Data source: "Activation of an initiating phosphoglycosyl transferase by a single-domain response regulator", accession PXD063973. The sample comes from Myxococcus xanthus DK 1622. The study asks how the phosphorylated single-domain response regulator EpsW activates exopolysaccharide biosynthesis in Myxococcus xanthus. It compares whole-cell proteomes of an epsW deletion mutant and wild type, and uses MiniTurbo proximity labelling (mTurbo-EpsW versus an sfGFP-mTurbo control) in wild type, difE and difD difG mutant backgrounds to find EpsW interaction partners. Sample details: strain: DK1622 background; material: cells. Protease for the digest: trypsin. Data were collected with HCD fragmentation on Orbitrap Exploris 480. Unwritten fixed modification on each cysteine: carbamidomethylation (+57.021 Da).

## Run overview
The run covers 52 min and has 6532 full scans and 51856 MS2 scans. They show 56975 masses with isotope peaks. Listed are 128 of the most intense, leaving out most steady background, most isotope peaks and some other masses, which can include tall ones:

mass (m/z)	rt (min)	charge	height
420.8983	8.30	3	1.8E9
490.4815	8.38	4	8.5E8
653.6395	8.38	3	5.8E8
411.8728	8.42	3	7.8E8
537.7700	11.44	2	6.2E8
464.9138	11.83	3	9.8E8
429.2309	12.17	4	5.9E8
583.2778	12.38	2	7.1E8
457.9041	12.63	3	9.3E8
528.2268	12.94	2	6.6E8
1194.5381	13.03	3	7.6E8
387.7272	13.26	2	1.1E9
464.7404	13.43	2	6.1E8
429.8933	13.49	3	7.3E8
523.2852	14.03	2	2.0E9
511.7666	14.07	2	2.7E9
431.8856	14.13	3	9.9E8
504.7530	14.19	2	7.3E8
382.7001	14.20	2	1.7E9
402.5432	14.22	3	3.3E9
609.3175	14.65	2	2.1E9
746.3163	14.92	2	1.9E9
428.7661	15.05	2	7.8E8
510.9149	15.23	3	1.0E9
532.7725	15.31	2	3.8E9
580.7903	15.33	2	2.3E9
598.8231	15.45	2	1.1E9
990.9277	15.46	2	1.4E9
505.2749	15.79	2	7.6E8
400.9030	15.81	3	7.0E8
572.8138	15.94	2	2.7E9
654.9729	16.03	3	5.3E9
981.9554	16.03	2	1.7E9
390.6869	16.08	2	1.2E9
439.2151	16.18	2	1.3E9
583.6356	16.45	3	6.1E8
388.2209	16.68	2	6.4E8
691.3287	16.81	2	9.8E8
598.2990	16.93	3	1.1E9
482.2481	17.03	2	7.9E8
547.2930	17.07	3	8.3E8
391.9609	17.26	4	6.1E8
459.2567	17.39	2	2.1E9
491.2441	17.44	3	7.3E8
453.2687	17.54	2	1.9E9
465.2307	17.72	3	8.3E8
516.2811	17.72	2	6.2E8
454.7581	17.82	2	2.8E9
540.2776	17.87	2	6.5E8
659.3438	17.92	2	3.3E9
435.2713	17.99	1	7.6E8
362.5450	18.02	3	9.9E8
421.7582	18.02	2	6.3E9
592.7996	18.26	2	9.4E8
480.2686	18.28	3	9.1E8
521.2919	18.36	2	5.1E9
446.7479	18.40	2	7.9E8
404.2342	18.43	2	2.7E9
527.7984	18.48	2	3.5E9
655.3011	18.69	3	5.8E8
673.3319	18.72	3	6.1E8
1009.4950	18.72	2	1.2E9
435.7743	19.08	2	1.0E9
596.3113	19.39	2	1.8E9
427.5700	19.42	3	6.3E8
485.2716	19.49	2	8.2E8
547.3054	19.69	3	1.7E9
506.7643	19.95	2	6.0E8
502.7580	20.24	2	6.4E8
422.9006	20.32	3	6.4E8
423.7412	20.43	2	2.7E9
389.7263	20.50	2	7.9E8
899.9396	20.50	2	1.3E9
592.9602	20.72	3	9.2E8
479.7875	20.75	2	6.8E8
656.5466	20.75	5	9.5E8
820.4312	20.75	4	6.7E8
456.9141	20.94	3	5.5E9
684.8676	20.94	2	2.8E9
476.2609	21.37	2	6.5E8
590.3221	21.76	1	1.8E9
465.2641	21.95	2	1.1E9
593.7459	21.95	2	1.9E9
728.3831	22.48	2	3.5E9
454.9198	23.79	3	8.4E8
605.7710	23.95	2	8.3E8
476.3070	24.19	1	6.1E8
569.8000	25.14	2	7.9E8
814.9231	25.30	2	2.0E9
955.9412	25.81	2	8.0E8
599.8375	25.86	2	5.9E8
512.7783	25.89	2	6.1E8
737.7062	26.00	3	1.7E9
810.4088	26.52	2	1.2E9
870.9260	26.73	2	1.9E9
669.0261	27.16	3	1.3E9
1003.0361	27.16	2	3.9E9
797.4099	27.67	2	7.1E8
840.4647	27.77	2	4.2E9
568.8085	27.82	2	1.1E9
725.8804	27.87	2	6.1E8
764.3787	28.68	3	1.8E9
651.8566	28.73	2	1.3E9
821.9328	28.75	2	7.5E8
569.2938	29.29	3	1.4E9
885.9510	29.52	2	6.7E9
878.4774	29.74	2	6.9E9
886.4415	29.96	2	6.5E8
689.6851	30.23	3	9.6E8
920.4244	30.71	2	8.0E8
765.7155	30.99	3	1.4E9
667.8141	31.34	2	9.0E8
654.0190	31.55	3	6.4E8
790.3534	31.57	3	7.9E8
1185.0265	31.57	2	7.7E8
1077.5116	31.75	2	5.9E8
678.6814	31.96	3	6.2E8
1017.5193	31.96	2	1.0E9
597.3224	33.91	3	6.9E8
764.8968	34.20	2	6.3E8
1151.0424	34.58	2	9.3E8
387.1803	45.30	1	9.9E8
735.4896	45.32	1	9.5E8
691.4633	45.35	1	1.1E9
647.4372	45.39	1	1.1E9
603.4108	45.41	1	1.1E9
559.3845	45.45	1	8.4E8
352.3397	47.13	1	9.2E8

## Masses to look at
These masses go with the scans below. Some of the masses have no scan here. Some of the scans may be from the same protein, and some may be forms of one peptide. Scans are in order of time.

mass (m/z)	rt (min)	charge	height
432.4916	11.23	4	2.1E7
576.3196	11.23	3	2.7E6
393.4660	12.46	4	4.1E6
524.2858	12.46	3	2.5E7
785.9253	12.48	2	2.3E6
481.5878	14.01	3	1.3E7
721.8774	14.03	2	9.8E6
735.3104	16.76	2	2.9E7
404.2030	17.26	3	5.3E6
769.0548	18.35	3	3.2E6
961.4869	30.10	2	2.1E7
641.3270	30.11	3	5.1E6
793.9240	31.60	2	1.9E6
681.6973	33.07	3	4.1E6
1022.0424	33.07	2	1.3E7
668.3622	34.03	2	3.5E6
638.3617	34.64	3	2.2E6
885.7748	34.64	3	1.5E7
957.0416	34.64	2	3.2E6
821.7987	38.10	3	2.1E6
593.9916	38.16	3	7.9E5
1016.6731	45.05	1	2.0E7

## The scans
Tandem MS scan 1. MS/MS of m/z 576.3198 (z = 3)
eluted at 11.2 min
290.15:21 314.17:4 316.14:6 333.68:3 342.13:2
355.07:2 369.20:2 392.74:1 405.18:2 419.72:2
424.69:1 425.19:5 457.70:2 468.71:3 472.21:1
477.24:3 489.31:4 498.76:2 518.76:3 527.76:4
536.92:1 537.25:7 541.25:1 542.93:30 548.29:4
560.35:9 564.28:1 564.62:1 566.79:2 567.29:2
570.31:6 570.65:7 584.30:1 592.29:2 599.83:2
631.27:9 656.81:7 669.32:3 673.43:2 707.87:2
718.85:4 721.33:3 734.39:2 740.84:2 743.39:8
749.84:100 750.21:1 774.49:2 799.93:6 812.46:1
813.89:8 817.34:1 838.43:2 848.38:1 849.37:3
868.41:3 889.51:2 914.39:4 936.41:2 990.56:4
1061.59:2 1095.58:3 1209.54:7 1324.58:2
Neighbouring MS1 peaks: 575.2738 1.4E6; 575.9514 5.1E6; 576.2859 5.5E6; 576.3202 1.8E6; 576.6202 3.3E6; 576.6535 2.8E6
Best hit: KLASEHATDTIASVKR (99%)
Labelled peaks: 333.68: b6(2+), 369.20: b7(2+), 419.72: b8(2+), 477.24: b9(2+), 489.31: y4, 518.76: b10-H2O(2+), 527.76: b10(2+), 560.35: y5, 570.31: prec-H2O(3+), 570.65: prec-NH3(3+), 584.30: b11(2+), 599.83: y11(2+), 673.43: y6, 707.87: y13(2+), 734.39: y14-H2O(2+), 743.39: y14(2+), 774.49: y7, 799.93: y15(2+), 838.43: b8, 889.51: y8, 990.56: y9, 1061.59: y10
Probably mixed in: VKGEERIPGEPEDDR [z=3] - 290.15: y2, 405.18: y3, 631.27: y5, 812.46: b7, 817.34: y7, 914.39: y8, 1095.58: b10

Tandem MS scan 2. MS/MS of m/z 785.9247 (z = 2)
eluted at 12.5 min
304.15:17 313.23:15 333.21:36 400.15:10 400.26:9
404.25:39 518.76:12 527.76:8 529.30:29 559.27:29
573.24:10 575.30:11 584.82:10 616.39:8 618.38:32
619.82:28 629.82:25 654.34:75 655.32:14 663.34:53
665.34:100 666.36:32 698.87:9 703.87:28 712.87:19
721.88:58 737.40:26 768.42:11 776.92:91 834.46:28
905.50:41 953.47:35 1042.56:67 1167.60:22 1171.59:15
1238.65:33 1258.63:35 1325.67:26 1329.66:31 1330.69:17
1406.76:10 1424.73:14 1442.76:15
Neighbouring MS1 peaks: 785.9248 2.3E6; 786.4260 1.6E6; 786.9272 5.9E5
Compared with scan 1, this peptide measures about 156.10 Da lighter. Recurring here: scan 1's b10(2+). Moved by the same mass: scan 1's y4 to 333.21 (y3 here), y5 to 404.25 (y4 here), y7 to 618.38 (y6 here), y9 to 834.46 (y8 here), y10 to 905.50 (y9 here).
Best hit: KLASEHATDTIASVK (99%)
Labelled peaks: 313.23: b3, 333.21: y3, 400.26: b4, 404.25: y4, 518.76: b10-H2O(2+), 527.76: b10(2+), 529.30: b5, 575.30: b11-H2O(2+), 618.38: y6, 619.82: b12(2+), 629.82: y12(2+), 654.34: b13-H2O(2+), 663.34: b13(2+), 665.34: y13(2+), 666.36: b6, 703.87: b14-H2O(2+), 712.87: b14(2+), 721.88: y14(2+), 737.40: b7, 776.92: prec-H2O(2+), 834.46: y8, 905.50: y9, 953.47: b9, 1042.56: y10, 1167.60: b11, 1171.59: y11, 1238.65: b12, 1258.63: y12, 1325.67: b13, 1329.66: y13, 1424.73: b14, 1442.76: y14

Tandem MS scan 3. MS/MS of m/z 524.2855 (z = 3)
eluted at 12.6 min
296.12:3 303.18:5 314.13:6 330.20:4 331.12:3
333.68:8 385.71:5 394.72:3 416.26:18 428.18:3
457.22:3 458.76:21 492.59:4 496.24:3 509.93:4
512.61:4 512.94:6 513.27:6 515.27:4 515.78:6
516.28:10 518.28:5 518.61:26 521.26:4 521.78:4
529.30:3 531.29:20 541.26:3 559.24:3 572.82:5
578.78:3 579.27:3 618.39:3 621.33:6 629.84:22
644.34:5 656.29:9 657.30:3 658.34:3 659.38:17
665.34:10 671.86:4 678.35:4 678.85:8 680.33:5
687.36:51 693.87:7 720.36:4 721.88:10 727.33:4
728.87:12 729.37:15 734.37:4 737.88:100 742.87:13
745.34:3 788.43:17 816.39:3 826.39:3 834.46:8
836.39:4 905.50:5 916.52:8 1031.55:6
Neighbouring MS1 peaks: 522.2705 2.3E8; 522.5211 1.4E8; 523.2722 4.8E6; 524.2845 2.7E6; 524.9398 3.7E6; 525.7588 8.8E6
Same neutral mass as scan 2, in a different charge state and at about the same time. The peaks in common include that scan's b5, y6, y8, y9, y13(2+) and y14(2+).
Best hit: KLASEHATDTIASVK (90%)
Labelled peaks: 333.68: b6(2+), 513.27: y10-NH3(2+), 518.28: prec-H2O(3+), 518.61: prec-NH3(3+), 521.78: y10(2+), 529.30: b5, 618.39: y6, 665.34: y13(2+), 720.36: b7-NH3, 721.88: y14(2+), 834.46: y8, 905.50: y9

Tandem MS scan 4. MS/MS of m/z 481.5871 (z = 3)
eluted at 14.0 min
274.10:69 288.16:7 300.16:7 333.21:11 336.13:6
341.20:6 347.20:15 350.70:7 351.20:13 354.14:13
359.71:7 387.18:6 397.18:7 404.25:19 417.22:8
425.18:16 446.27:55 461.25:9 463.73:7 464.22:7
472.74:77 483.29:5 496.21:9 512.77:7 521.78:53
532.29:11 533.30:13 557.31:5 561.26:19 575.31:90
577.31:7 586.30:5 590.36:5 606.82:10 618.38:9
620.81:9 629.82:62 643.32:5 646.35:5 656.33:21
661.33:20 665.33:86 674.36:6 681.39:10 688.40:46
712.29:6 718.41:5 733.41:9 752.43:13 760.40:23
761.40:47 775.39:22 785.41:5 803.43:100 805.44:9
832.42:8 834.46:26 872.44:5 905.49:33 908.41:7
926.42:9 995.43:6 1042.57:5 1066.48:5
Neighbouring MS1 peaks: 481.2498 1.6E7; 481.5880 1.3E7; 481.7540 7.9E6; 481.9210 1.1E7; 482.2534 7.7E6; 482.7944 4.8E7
Relative to scan 3, this peptide measures about 128.10 Da lighter. Recurring here: that scan's y6, y8, y9, y10(2+) and y13(2+).
Best hit: LASEHATDTIASVK (99%)
Labelled peaks: 333.21: y3, 336.13: internal-SEH-H2O, 354.14: internal-SEH, 404.25: y4, 425.18: internal-ASEH, 512.77: y10-H2O(2+), 521.78: y10(2+), 586.30: y11(2+), 618.38: y6, 620.81: y12-H2O(2+), 629.82: y12(2+), 656.33: y13-H2O(2+), 665.33: y13(2+), 733.41: y7, 834.46: y8, 905.49: y9, 908.41: b9-H2O, 926.42: b9
Probably mixed in: AEVEAWQK [z=2] - 300.16: b3, 461.25: y3, 532.29: y4, 760.40: y6

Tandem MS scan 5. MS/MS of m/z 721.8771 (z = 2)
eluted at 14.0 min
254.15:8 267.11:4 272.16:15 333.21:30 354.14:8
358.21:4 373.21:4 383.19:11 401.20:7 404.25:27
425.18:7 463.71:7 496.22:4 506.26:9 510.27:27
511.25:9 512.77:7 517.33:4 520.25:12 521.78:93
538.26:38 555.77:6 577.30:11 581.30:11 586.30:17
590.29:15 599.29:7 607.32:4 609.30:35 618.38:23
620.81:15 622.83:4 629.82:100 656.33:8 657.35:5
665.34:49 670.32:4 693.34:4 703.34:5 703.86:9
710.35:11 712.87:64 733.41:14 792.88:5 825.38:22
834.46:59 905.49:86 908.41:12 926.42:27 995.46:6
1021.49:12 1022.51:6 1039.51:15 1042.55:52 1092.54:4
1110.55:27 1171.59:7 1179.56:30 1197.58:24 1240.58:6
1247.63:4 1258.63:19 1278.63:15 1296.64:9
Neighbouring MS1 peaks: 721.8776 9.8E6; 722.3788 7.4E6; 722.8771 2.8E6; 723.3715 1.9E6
Same neutral mass as scan 4, at another charge and at about the same time. Shared peaks include that scan's y6, y7, y8, y9, y10(2+), y11(2+), y12(2+) and y13(2+).
Best hit: LASEHATDTIASVK (99%)
Labelled peaks: 254.15: b3-H2O, 267.11: internal-EH, 272.16: b3, 333.21: y3, 354.14: internal-SEH, 373.21: a4, 383.19: b4-H2O, 401.20: b4, 404.25: y4, 425.18: internal-ASEH, 463.71: b9(2+), 510.27: a5, 511.25: b10-H2O(2+), 512.77: y10-H2O(2+), 517.33: y5, 520.25: b10(2+), 521.78: y10(2+), 538.26: b5, 555.77: b11(2+), 577.30: y11-H2O(2+), 581.30: a6, 586.30: y11(2+), 590.29: b12-H2O(2+), 599.29: b12(2+), 609.30: b6, 618.38: y6, 620.81: y12-H2O(2+), 629.82: y12(2+), 656.33: y13-H2O(2+), 665.34: y13(2+), 710.35: b7, 712.87: prec-H2O(2+), 733.41: y7, 825.38: b8, 834.46: y8, 905.49: y9, 908.41: b9-H2O, 926.42: b9, 1021.49: b10-H2O, 1039.51: b10, 1042.55: y10, 1092.54: b11-H2O, 1110.55: b11, 1171.59: y11, 1179.56: b12-H2O, 1197.58: b12, 1258.63: y12, 1278.63: b13-H2O, 1296.64: b13

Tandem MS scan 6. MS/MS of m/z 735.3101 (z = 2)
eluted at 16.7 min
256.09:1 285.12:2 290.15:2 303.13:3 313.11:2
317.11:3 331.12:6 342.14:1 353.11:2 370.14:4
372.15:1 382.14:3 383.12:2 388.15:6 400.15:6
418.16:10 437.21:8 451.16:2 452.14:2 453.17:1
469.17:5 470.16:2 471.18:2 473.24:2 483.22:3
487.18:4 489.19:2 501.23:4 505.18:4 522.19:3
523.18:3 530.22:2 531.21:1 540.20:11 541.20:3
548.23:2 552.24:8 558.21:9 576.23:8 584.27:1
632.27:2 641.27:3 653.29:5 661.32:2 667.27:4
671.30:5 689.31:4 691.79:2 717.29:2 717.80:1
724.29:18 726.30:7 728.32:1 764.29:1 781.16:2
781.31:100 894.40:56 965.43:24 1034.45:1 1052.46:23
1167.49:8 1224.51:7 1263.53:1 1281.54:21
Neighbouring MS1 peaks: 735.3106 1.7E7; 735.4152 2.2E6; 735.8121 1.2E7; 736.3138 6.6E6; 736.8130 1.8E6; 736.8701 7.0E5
Best hit: STGGDSALGGDDFDR (99%)
Labelled peaks: 285.12: b4-H2O, 290.15: y2, 303.13: b4, 317.11: internal-GGDS, 331.12: internal-TGGD, 400.15: b5-H2O, 418.16: b5, 437.21: y3, 483.22: y9(2+), 487.18: b6-H2O, 548.23: a7, 552.24: y4, 558.21: b7-H2O, 576.23: b7, 632.27: y13-H2O(2+), 641.27: y13(2+), 661.32: a8, 667.27: y5, 671.30: b8-H2O, 689.31: b8, 691.79: y14(2+), 724.29: y6, 726.30: prec-H2O(2+), 728.32: b9-H2O, 764.29: y7-NH3, 781.31: y7, 894.40: y8, 965.43: y9, 1034.45: y10-H2O, 1052.46: y10, 1167.49: y11, 1224.51: y12, 1263.53: y13-H2O, 1281.54: y13

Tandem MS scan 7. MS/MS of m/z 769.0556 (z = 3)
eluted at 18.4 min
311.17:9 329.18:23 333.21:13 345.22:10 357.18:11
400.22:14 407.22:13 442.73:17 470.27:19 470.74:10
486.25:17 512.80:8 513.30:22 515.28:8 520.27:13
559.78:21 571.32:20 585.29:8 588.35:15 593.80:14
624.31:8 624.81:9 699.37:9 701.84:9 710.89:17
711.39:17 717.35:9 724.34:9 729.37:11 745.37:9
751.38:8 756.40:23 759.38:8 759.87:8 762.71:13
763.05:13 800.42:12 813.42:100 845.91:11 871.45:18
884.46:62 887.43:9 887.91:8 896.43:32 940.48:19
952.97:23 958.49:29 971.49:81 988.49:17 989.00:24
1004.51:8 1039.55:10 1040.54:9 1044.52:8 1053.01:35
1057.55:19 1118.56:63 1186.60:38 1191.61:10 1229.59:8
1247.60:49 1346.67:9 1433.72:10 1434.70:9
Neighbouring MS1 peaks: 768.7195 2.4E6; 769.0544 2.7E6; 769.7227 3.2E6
Best hit: AKEALTDAASVEFSAGGQTHSVK picked at isotope +1 (99%)
Labelled peaks: 311.17: b3-H2O, 329.18: b3, 333.21: y3, 400.22: b4, 407.22: y8(2+), 442.73: y9(2+), 470.27: y4, 470.74: b10-H2O(2+), 486.25: y10(2+), 513.30: b5, 520.27: b11-H2O(2+), 559.78: y11(2+), 571.32: y5, 585.29: b12-NH3(2+), 593.80: b12(2+), 624.31: y12(2+), 624.81: y12(2+) 13C, 699.37: y6, 701.84: b14-H2O(2+), 717.35: y14(2+), 729.37: b7, 756.40: y7, 763.05: prec-NH3(3+), 800.42: b8, 813.42: y8, 845.91: y17(2+), 871.45: b9, 884.46: y9, 887.43: y18-H2O(2+), 887.91: y18-NH3(2+), 896.43: y18(2+), 940.48: b10-H2O, 952.97: y19(2+), 958.49: b10, 971.49: y10, 988.49: y20(2+), 989.00: y20(2+) 13C, 1039.55: b11-H2O, 1053.01: y21(2+), 1057.55: b11, 1118.56: y11, 1186.60: b12, 1229.59: y12-H2O, 1247.60: y12, 1346.67: y13, 1433.72: y14

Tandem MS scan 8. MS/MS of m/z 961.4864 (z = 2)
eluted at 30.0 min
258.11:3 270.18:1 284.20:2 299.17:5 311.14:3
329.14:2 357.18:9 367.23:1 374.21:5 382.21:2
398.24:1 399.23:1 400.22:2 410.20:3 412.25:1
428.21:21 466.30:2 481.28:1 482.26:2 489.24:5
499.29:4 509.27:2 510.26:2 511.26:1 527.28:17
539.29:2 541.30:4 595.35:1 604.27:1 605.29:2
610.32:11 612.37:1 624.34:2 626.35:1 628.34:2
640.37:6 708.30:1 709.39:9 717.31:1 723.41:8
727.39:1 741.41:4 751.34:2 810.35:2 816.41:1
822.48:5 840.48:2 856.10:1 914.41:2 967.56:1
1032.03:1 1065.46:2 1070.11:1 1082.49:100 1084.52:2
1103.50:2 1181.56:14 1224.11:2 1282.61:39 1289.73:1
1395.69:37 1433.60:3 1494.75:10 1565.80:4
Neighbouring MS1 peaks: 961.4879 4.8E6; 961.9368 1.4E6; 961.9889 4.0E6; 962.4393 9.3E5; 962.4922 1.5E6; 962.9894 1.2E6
Best hit: VEQAVITVPAYFDDAQR (99%)
Labelled peaks: 258.11: internal-EQ, 284.20: internal-AVI, 299.17: internal-QAV, 311.14: internal-EQA-H2O, 329.14: internal-EQA, 357.18: b3, 374.21: y3, 400.22: a4, 410.20: b4-H2O, 412.25: internal-QAVI, 428.21: b4, 489.24: y4, 499.29: a5, 509.27: b5-H2O, 510.26: b5-NH3, 527.28: b5, 604.27: y5, 612.37: a6, 640.37: b6, 723.41: b7-H2O, 741.41: b7, 751.34: y6, 822.48: b8-H2O, 840.48: b8, 914.41: y7, 1065.46: y9-NH3, 1082.49: y9, 1181.56: y10, 1282.61: y11, 1395.69: y12, 1494.75: y13, 1565.80: y14

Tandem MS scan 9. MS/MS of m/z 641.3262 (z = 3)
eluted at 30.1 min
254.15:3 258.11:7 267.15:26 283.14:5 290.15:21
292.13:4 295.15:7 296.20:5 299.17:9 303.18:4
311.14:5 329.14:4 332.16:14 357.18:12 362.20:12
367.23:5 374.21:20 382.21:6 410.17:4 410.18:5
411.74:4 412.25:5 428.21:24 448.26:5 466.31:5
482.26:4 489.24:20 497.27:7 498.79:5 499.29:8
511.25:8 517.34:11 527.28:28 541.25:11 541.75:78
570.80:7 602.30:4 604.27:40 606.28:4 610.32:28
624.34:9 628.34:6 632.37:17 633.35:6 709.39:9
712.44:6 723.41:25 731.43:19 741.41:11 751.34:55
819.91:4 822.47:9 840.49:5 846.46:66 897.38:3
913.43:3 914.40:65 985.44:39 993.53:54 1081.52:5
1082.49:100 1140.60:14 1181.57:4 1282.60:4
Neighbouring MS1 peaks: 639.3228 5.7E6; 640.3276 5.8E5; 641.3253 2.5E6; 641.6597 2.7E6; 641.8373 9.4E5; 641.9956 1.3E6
The same neutral mass as scan 8, in a different charge state and at about the same time. The peaks in common include that scan's y3, y4, y5, y6, y7, y9, y10 and y11.
Best hit: VEQAVITVPAYFDDAQR (99%)
Labelled peaks: 258.11: internal-EQ, 283.14: internal-YF-CO, 299.17: internal-QAV, 303.18: y2, 311.14: internal-YF, 329.14: internal-EQA, 332.16: internal-PAY, 357.18: b3, 374.21: y3, 428.21: b4, 489.24: y4, 499.29: a5, 527.28: b5, 541.75: y9(2+), 604.27: y5, 723.41: b7-H2O, 741.41: b7, 751.34: y6, 822.47: b8-H2O, 897.38: y7-NH3, 914.40: y7, 985.44: y8, 1082.49: y9, 1181.57: y10, 1282.60: y11
Probably mixed in: AAFFDVDGTLVK [z=2] - 290.15: b3, 517.34: y5, 632.37: y6, 731.43: y7, 846.46: y8, 993.53: y9, 1140.60: y10

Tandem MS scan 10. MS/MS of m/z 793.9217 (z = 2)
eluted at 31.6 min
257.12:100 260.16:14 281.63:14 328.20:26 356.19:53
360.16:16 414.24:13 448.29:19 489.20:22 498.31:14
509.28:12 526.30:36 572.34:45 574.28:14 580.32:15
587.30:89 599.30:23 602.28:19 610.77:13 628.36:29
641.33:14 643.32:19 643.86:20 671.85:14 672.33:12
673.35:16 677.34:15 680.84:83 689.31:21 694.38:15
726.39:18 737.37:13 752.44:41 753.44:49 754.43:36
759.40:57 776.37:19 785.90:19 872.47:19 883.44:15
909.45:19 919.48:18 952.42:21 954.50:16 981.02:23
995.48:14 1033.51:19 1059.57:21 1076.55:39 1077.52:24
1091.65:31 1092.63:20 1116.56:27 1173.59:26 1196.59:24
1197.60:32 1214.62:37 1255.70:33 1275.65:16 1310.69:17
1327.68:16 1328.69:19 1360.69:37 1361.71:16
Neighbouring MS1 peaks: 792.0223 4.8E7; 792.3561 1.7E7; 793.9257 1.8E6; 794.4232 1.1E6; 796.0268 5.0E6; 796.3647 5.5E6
Best hit: GQAVGIDLGTTNSLVAA (60%); anything else (40%)
Labelled peaks: 257.12: b3, 260.16: y3, 328.20: a4, 356.19: b4, 414.24: internal-NSLV, 509.28: b6-NH3, 526.30: b6, 641.33: b7, 737.37: b8-NH3, 759.40: y8-NH3, 1196.59: b13-H2O, 1197.60: b13-H2O 13C, 1214.62: b13, 1327.68: b14, 1328.69: b14 13C

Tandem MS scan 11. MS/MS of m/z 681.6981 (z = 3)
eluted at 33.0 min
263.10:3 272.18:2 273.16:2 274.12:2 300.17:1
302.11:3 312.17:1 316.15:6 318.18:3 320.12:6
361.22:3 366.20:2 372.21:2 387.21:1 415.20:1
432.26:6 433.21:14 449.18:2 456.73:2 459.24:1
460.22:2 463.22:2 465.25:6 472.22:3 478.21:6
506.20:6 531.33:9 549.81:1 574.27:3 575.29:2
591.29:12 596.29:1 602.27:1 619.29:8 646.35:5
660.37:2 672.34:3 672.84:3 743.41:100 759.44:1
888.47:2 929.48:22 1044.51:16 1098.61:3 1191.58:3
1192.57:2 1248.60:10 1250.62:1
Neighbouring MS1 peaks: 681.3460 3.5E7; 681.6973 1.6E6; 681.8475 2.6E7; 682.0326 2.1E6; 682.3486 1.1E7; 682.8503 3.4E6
Best hit: FDVAGGTPVTPIEVSGEVLR (90%)
Labelled peaks: 263.10: b2, 415.20: b4-H2O, 433.21: b4, 472.22: b5-H2O, 549.81: y10(2+), 660.37: y6, 759.44: y7, 888.47: y8, 1098.61: y10
Probably mixed in: IGFDWPDVASVR [z=2] - 318.18: b3, 361.22: y3, 432.26: y4, 531.33: y5, 619.29: b5, 646.35: y6, 743.41: y7, 929.48: y8, 1044.51: y9, 1191.58: y10, 1248.60: y11

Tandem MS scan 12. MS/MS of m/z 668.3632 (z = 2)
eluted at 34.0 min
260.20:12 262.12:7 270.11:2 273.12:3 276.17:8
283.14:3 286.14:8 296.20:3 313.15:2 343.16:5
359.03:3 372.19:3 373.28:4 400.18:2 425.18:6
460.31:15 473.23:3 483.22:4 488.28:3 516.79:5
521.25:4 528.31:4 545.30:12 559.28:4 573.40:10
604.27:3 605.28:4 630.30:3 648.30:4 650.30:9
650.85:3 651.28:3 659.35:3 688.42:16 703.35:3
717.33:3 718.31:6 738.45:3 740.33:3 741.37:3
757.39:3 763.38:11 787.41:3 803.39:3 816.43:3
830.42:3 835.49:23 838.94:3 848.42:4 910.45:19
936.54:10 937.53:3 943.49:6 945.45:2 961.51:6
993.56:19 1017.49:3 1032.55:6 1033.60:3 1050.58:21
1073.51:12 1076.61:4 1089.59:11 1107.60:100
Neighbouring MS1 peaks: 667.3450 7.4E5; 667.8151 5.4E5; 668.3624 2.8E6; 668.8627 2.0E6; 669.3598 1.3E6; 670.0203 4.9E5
Best hit: DLGGGTFDISILK (99%)
Labelled peaks: 260.20: y2, 273.12: internal-GGGT, 286.14: b3, 343.16: b4, 372.19: a5, 373.28: y3, 400.18: b5, 460.31: y4, 483.22: b6-H2O, 488.28: y9-H2O(2+), 516.79: y10-H2O(2+), 545.30: y11-H2O(2+), 573.40: y5, 648.30: b7, 688.42: y6, 835.49: y7, 936.54: y8, 993.56: y9, 1050.58: y10, 1089.59: y11-H2O, 1107.60: y11

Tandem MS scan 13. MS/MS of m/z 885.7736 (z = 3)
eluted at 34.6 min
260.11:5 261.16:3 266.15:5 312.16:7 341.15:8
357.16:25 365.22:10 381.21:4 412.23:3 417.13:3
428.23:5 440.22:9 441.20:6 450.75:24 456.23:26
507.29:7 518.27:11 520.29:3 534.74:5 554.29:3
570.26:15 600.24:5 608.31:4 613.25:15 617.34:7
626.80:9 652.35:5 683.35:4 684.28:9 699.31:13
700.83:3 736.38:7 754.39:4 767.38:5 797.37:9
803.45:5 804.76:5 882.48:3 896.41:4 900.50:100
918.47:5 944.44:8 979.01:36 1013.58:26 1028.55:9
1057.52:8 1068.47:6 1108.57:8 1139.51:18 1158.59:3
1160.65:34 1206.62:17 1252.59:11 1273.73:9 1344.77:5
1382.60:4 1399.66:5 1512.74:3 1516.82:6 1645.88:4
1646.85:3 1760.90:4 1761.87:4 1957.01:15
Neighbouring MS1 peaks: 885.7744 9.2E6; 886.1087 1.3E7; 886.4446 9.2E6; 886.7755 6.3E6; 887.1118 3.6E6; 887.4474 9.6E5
Best hit: DQPVCVPVDEGDALFLPSVVHYAK (99%)
Labelled peaks: 260.11: internal-VC, 261.16: internal-LF, 312.16: internal-PVD, 341.15: b3, 357.16: internal-PVC, 381.21: y3, 417.13: internal-DEGD, 440.22: b4, 441.20: internal-PVDE, 450.75: y8(2+), 456.23: internal-PVCV, 507.29: y9(2+), 518.27: y4, 520.29: internal-PSVVH, 600.24: b5, 613.25: internal-PVDEGD, 617.34: y5, 652.35: internal-PVCVPV, 683.35: internal-PSVVHY, 699.31: b6, 803.45: y7, 882.48: y8-H2O, 900.50: y8, 979.01: y18(2+), 1013.58: y9, 1028.55: y19(2+), 1108.57: y20(2+), 1139.51: b10, 1160.65: y10, 1206.62: y22(2+), 1273.73: y11, 1344.77: y12, 1382.60: b13, 1516.82: y14, 1760.90: y16, 1957.01: y18

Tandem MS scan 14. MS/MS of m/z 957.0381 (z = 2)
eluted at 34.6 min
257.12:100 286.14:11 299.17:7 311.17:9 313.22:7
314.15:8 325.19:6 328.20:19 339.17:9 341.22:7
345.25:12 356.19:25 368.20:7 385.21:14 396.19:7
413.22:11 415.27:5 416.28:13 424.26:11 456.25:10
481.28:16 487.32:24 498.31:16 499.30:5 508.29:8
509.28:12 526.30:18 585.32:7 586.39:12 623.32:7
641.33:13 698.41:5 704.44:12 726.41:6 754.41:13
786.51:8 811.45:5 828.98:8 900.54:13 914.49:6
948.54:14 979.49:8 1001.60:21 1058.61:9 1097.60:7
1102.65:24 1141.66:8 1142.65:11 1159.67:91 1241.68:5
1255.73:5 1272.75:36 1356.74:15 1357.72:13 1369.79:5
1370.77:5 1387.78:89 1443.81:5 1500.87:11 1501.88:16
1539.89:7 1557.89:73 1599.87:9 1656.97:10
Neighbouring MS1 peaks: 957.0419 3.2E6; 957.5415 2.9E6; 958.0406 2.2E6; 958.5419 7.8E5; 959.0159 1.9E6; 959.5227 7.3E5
Best hit: GQAVGIDLGTTNSLVAAVVK (99%)
Labelled peaks: 257.12: b3, 286.14: internal-GID, 299.17: internal-QAV, 328.20: a4, 339.17: b4-NH3, 341.22: internal-AVGI, 345.25: y3, 356.19: b4, 396.19: b5-NH3, 413.22: b5, 416.28: y4, 487.32: y5, 498.31: a6, 508.29: b6-H2O, 509.28: b6-NH3, 526.30: b6, 586.39: y6, 623.32: b7-H2O, 641.33: b7, 726.41: a8, 754.41: b8, 786.51: y8, 828.98: y17(2+), 900.54: y9, 948.54: prec-NH3(2+), 1001.60: y10, 1102.65: y11, 1141.66: y12-H2O, 1142.65: y12-NH3, 1159.67: y12, 1255.73: y13-NH3, 1272.75: y13, 1387.78: y14, 1500.87: y15, 1501.88: y15 13C, 1539.89: y16-H2O, 1557.89: y16, 1656.97: y17

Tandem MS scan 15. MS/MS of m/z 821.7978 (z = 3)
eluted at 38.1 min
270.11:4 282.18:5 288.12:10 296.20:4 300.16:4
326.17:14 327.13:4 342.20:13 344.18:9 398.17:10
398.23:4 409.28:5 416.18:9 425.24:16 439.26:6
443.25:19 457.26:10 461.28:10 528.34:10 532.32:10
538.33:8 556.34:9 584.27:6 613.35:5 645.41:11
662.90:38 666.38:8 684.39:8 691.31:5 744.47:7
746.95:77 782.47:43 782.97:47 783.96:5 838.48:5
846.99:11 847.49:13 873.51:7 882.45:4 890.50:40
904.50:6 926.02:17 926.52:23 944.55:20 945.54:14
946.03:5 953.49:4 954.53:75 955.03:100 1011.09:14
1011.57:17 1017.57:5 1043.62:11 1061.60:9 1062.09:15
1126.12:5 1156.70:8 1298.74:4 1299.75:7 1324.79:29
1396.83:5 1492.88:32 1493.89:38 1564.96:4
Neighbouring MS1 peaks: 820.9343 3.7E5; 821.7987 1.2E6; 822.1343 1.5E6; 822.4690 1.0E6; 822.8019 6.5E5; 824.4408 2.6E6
Best hit: VLETLGASEAPAPALVAEVLAASRK (99%)
Labelled peaks: 270.11: internal-ASE-H2O, 282.18: internal-PAL, 288.12: internal-ASE, 326.17: internal-LET-H2O, 342.20: b3, 344.18: internal-LET, 425.24: b4-H2O, 443.25: b4, 457.26: internal-LETL, 461.28: y4, 528.34: a5, 532.32: y5, 538.33: b5-H2O, 556.34: b5, 613.35: b6, 645.41: y6, 662.90: y13(2+), 666.38: b7-H2O, 684.39: b7, 744.47: y7, 746.95: y15(2+), 782.47: y16(2+), 782.97: y16(2+) 13C, 838.48: y17-NH3(2+), 846.99: y17(2+), 847.49: y17(2+) 13C, 873.51: y8, 882.45: b9-H2O, 890.50: y18(2+), 926.02: y19(2+), 926.52: y19(2+) 13C, 944.55: y9, 945.54: y20-H2O(2+), 946.03: y20-NH3(2+), 953.49: b10-H2O, 954.53: y20(2+), 955.03: y20(2+) 13C, 1011.09: y21(2+), 1043.62: y10, 1061.60: y22(2+), 1062.09: y22(2+) 13C, 1126.12: y23(2+), 1156.70: y11, 1324.79: y13, 1492.88: y15, 1493.89: y15 13C

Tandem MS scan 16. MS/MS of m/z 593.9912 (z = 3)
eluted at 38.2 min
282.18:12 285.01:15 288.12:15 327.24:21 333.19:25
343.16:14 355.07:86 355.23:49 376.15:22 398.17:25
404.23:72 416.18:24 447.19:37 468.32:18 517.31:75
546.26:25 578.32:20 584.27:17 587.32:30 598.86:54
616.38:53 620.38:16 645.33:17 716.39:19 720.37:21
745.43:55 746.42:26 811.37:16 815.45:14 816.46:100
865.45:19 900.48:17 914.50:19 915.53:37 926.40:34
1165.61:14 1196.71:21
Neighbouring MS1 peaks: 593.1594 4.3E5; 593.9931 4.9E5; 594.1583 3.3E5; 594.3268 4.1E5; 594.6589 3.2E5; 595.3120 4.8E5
Best hit: GASEAPAPALVAEVLAASR (99%)
Labelled peaks: 282.18: internal-PAL, 288.12: internal-ASE, 333.19: y3, 355.23: internal-ALVA, 398.17: b5-H2O, 404.23: y4, 416.18: b5, 517.31: y5, 584.27: b7, 598.86: y12(2+), 616.38: y6, 745.43: y7, 816.46: y8, 865.45: b10, 915.53: y9, 1196.71: y12

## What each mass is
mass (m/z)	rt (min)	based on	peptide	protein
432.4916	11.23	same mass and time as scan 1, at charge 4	KLASEHATDTIASVKR	hscA
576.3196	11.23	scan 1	KLASEHATDTIASVKR	hscA
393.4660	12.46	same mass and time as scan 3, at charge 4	KLASEHATDTIASVK	hscA
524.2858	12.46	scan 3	KLASEHATDTIASVK	hscA
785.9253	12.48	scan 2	KLASEHATDTIASVK	hscA
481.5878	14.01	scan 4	LASEHATDTIASVK	hscA
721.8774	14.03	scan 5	LASEHATDTIASVK	hscA
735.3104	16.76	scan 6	STGGDSALGGDDFDR	hscA
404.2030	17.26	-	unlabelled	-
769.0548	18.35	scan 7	AKEALTDAASVEFSAGGQTHSVK picked at isotope +1	hscA
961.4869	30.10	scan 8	VEQAVITVPAYFDDAQR	hscA
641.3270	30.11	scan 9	VEQAVITVPAYFDDAQR	hscA
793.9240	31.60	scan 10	GQAVGIDLGTTNSLVAA (uncertain)	hscA, if the peptide is right
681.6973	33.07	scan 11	FDVAGGTPVTPIEVSGEVLR	hscA
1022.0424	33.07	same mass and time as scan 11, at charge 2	FDVAGGTPVTPIEVSGEVLR	hscA
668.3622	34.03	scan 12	DLGGGTFDISILK	hscA
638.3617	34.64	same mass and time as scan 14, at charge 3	GQAVGIDLGTTNSLVAAVVK	hscA
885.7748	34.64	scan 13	DQPVCVPVDEGDALFLPSVVHYAK	hscA
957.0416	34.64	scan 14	GQAVGIDLGTTNSLVAAVVK	hscA
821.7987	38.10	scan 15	VLETLGASEAPAPALVAEVLAASRK	hscA
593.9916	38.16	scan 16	GASEAPAPALVAEVLAASR	hscA
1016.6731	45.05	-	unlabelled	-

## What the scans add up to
- Scans 1, 2, 3, 4, 5, 6, 7, 8, 9, 11, 12, 13, 14, 15 and 16: 12 peptides of Chaperone protein HscA homolog (hscA, Q1D2G2). These scans cover residues 17-60, 72-87, 115-134, 148-164, 206-218, 228-242 and 248-295 of its 615 residues. Scan 10 may belong here too.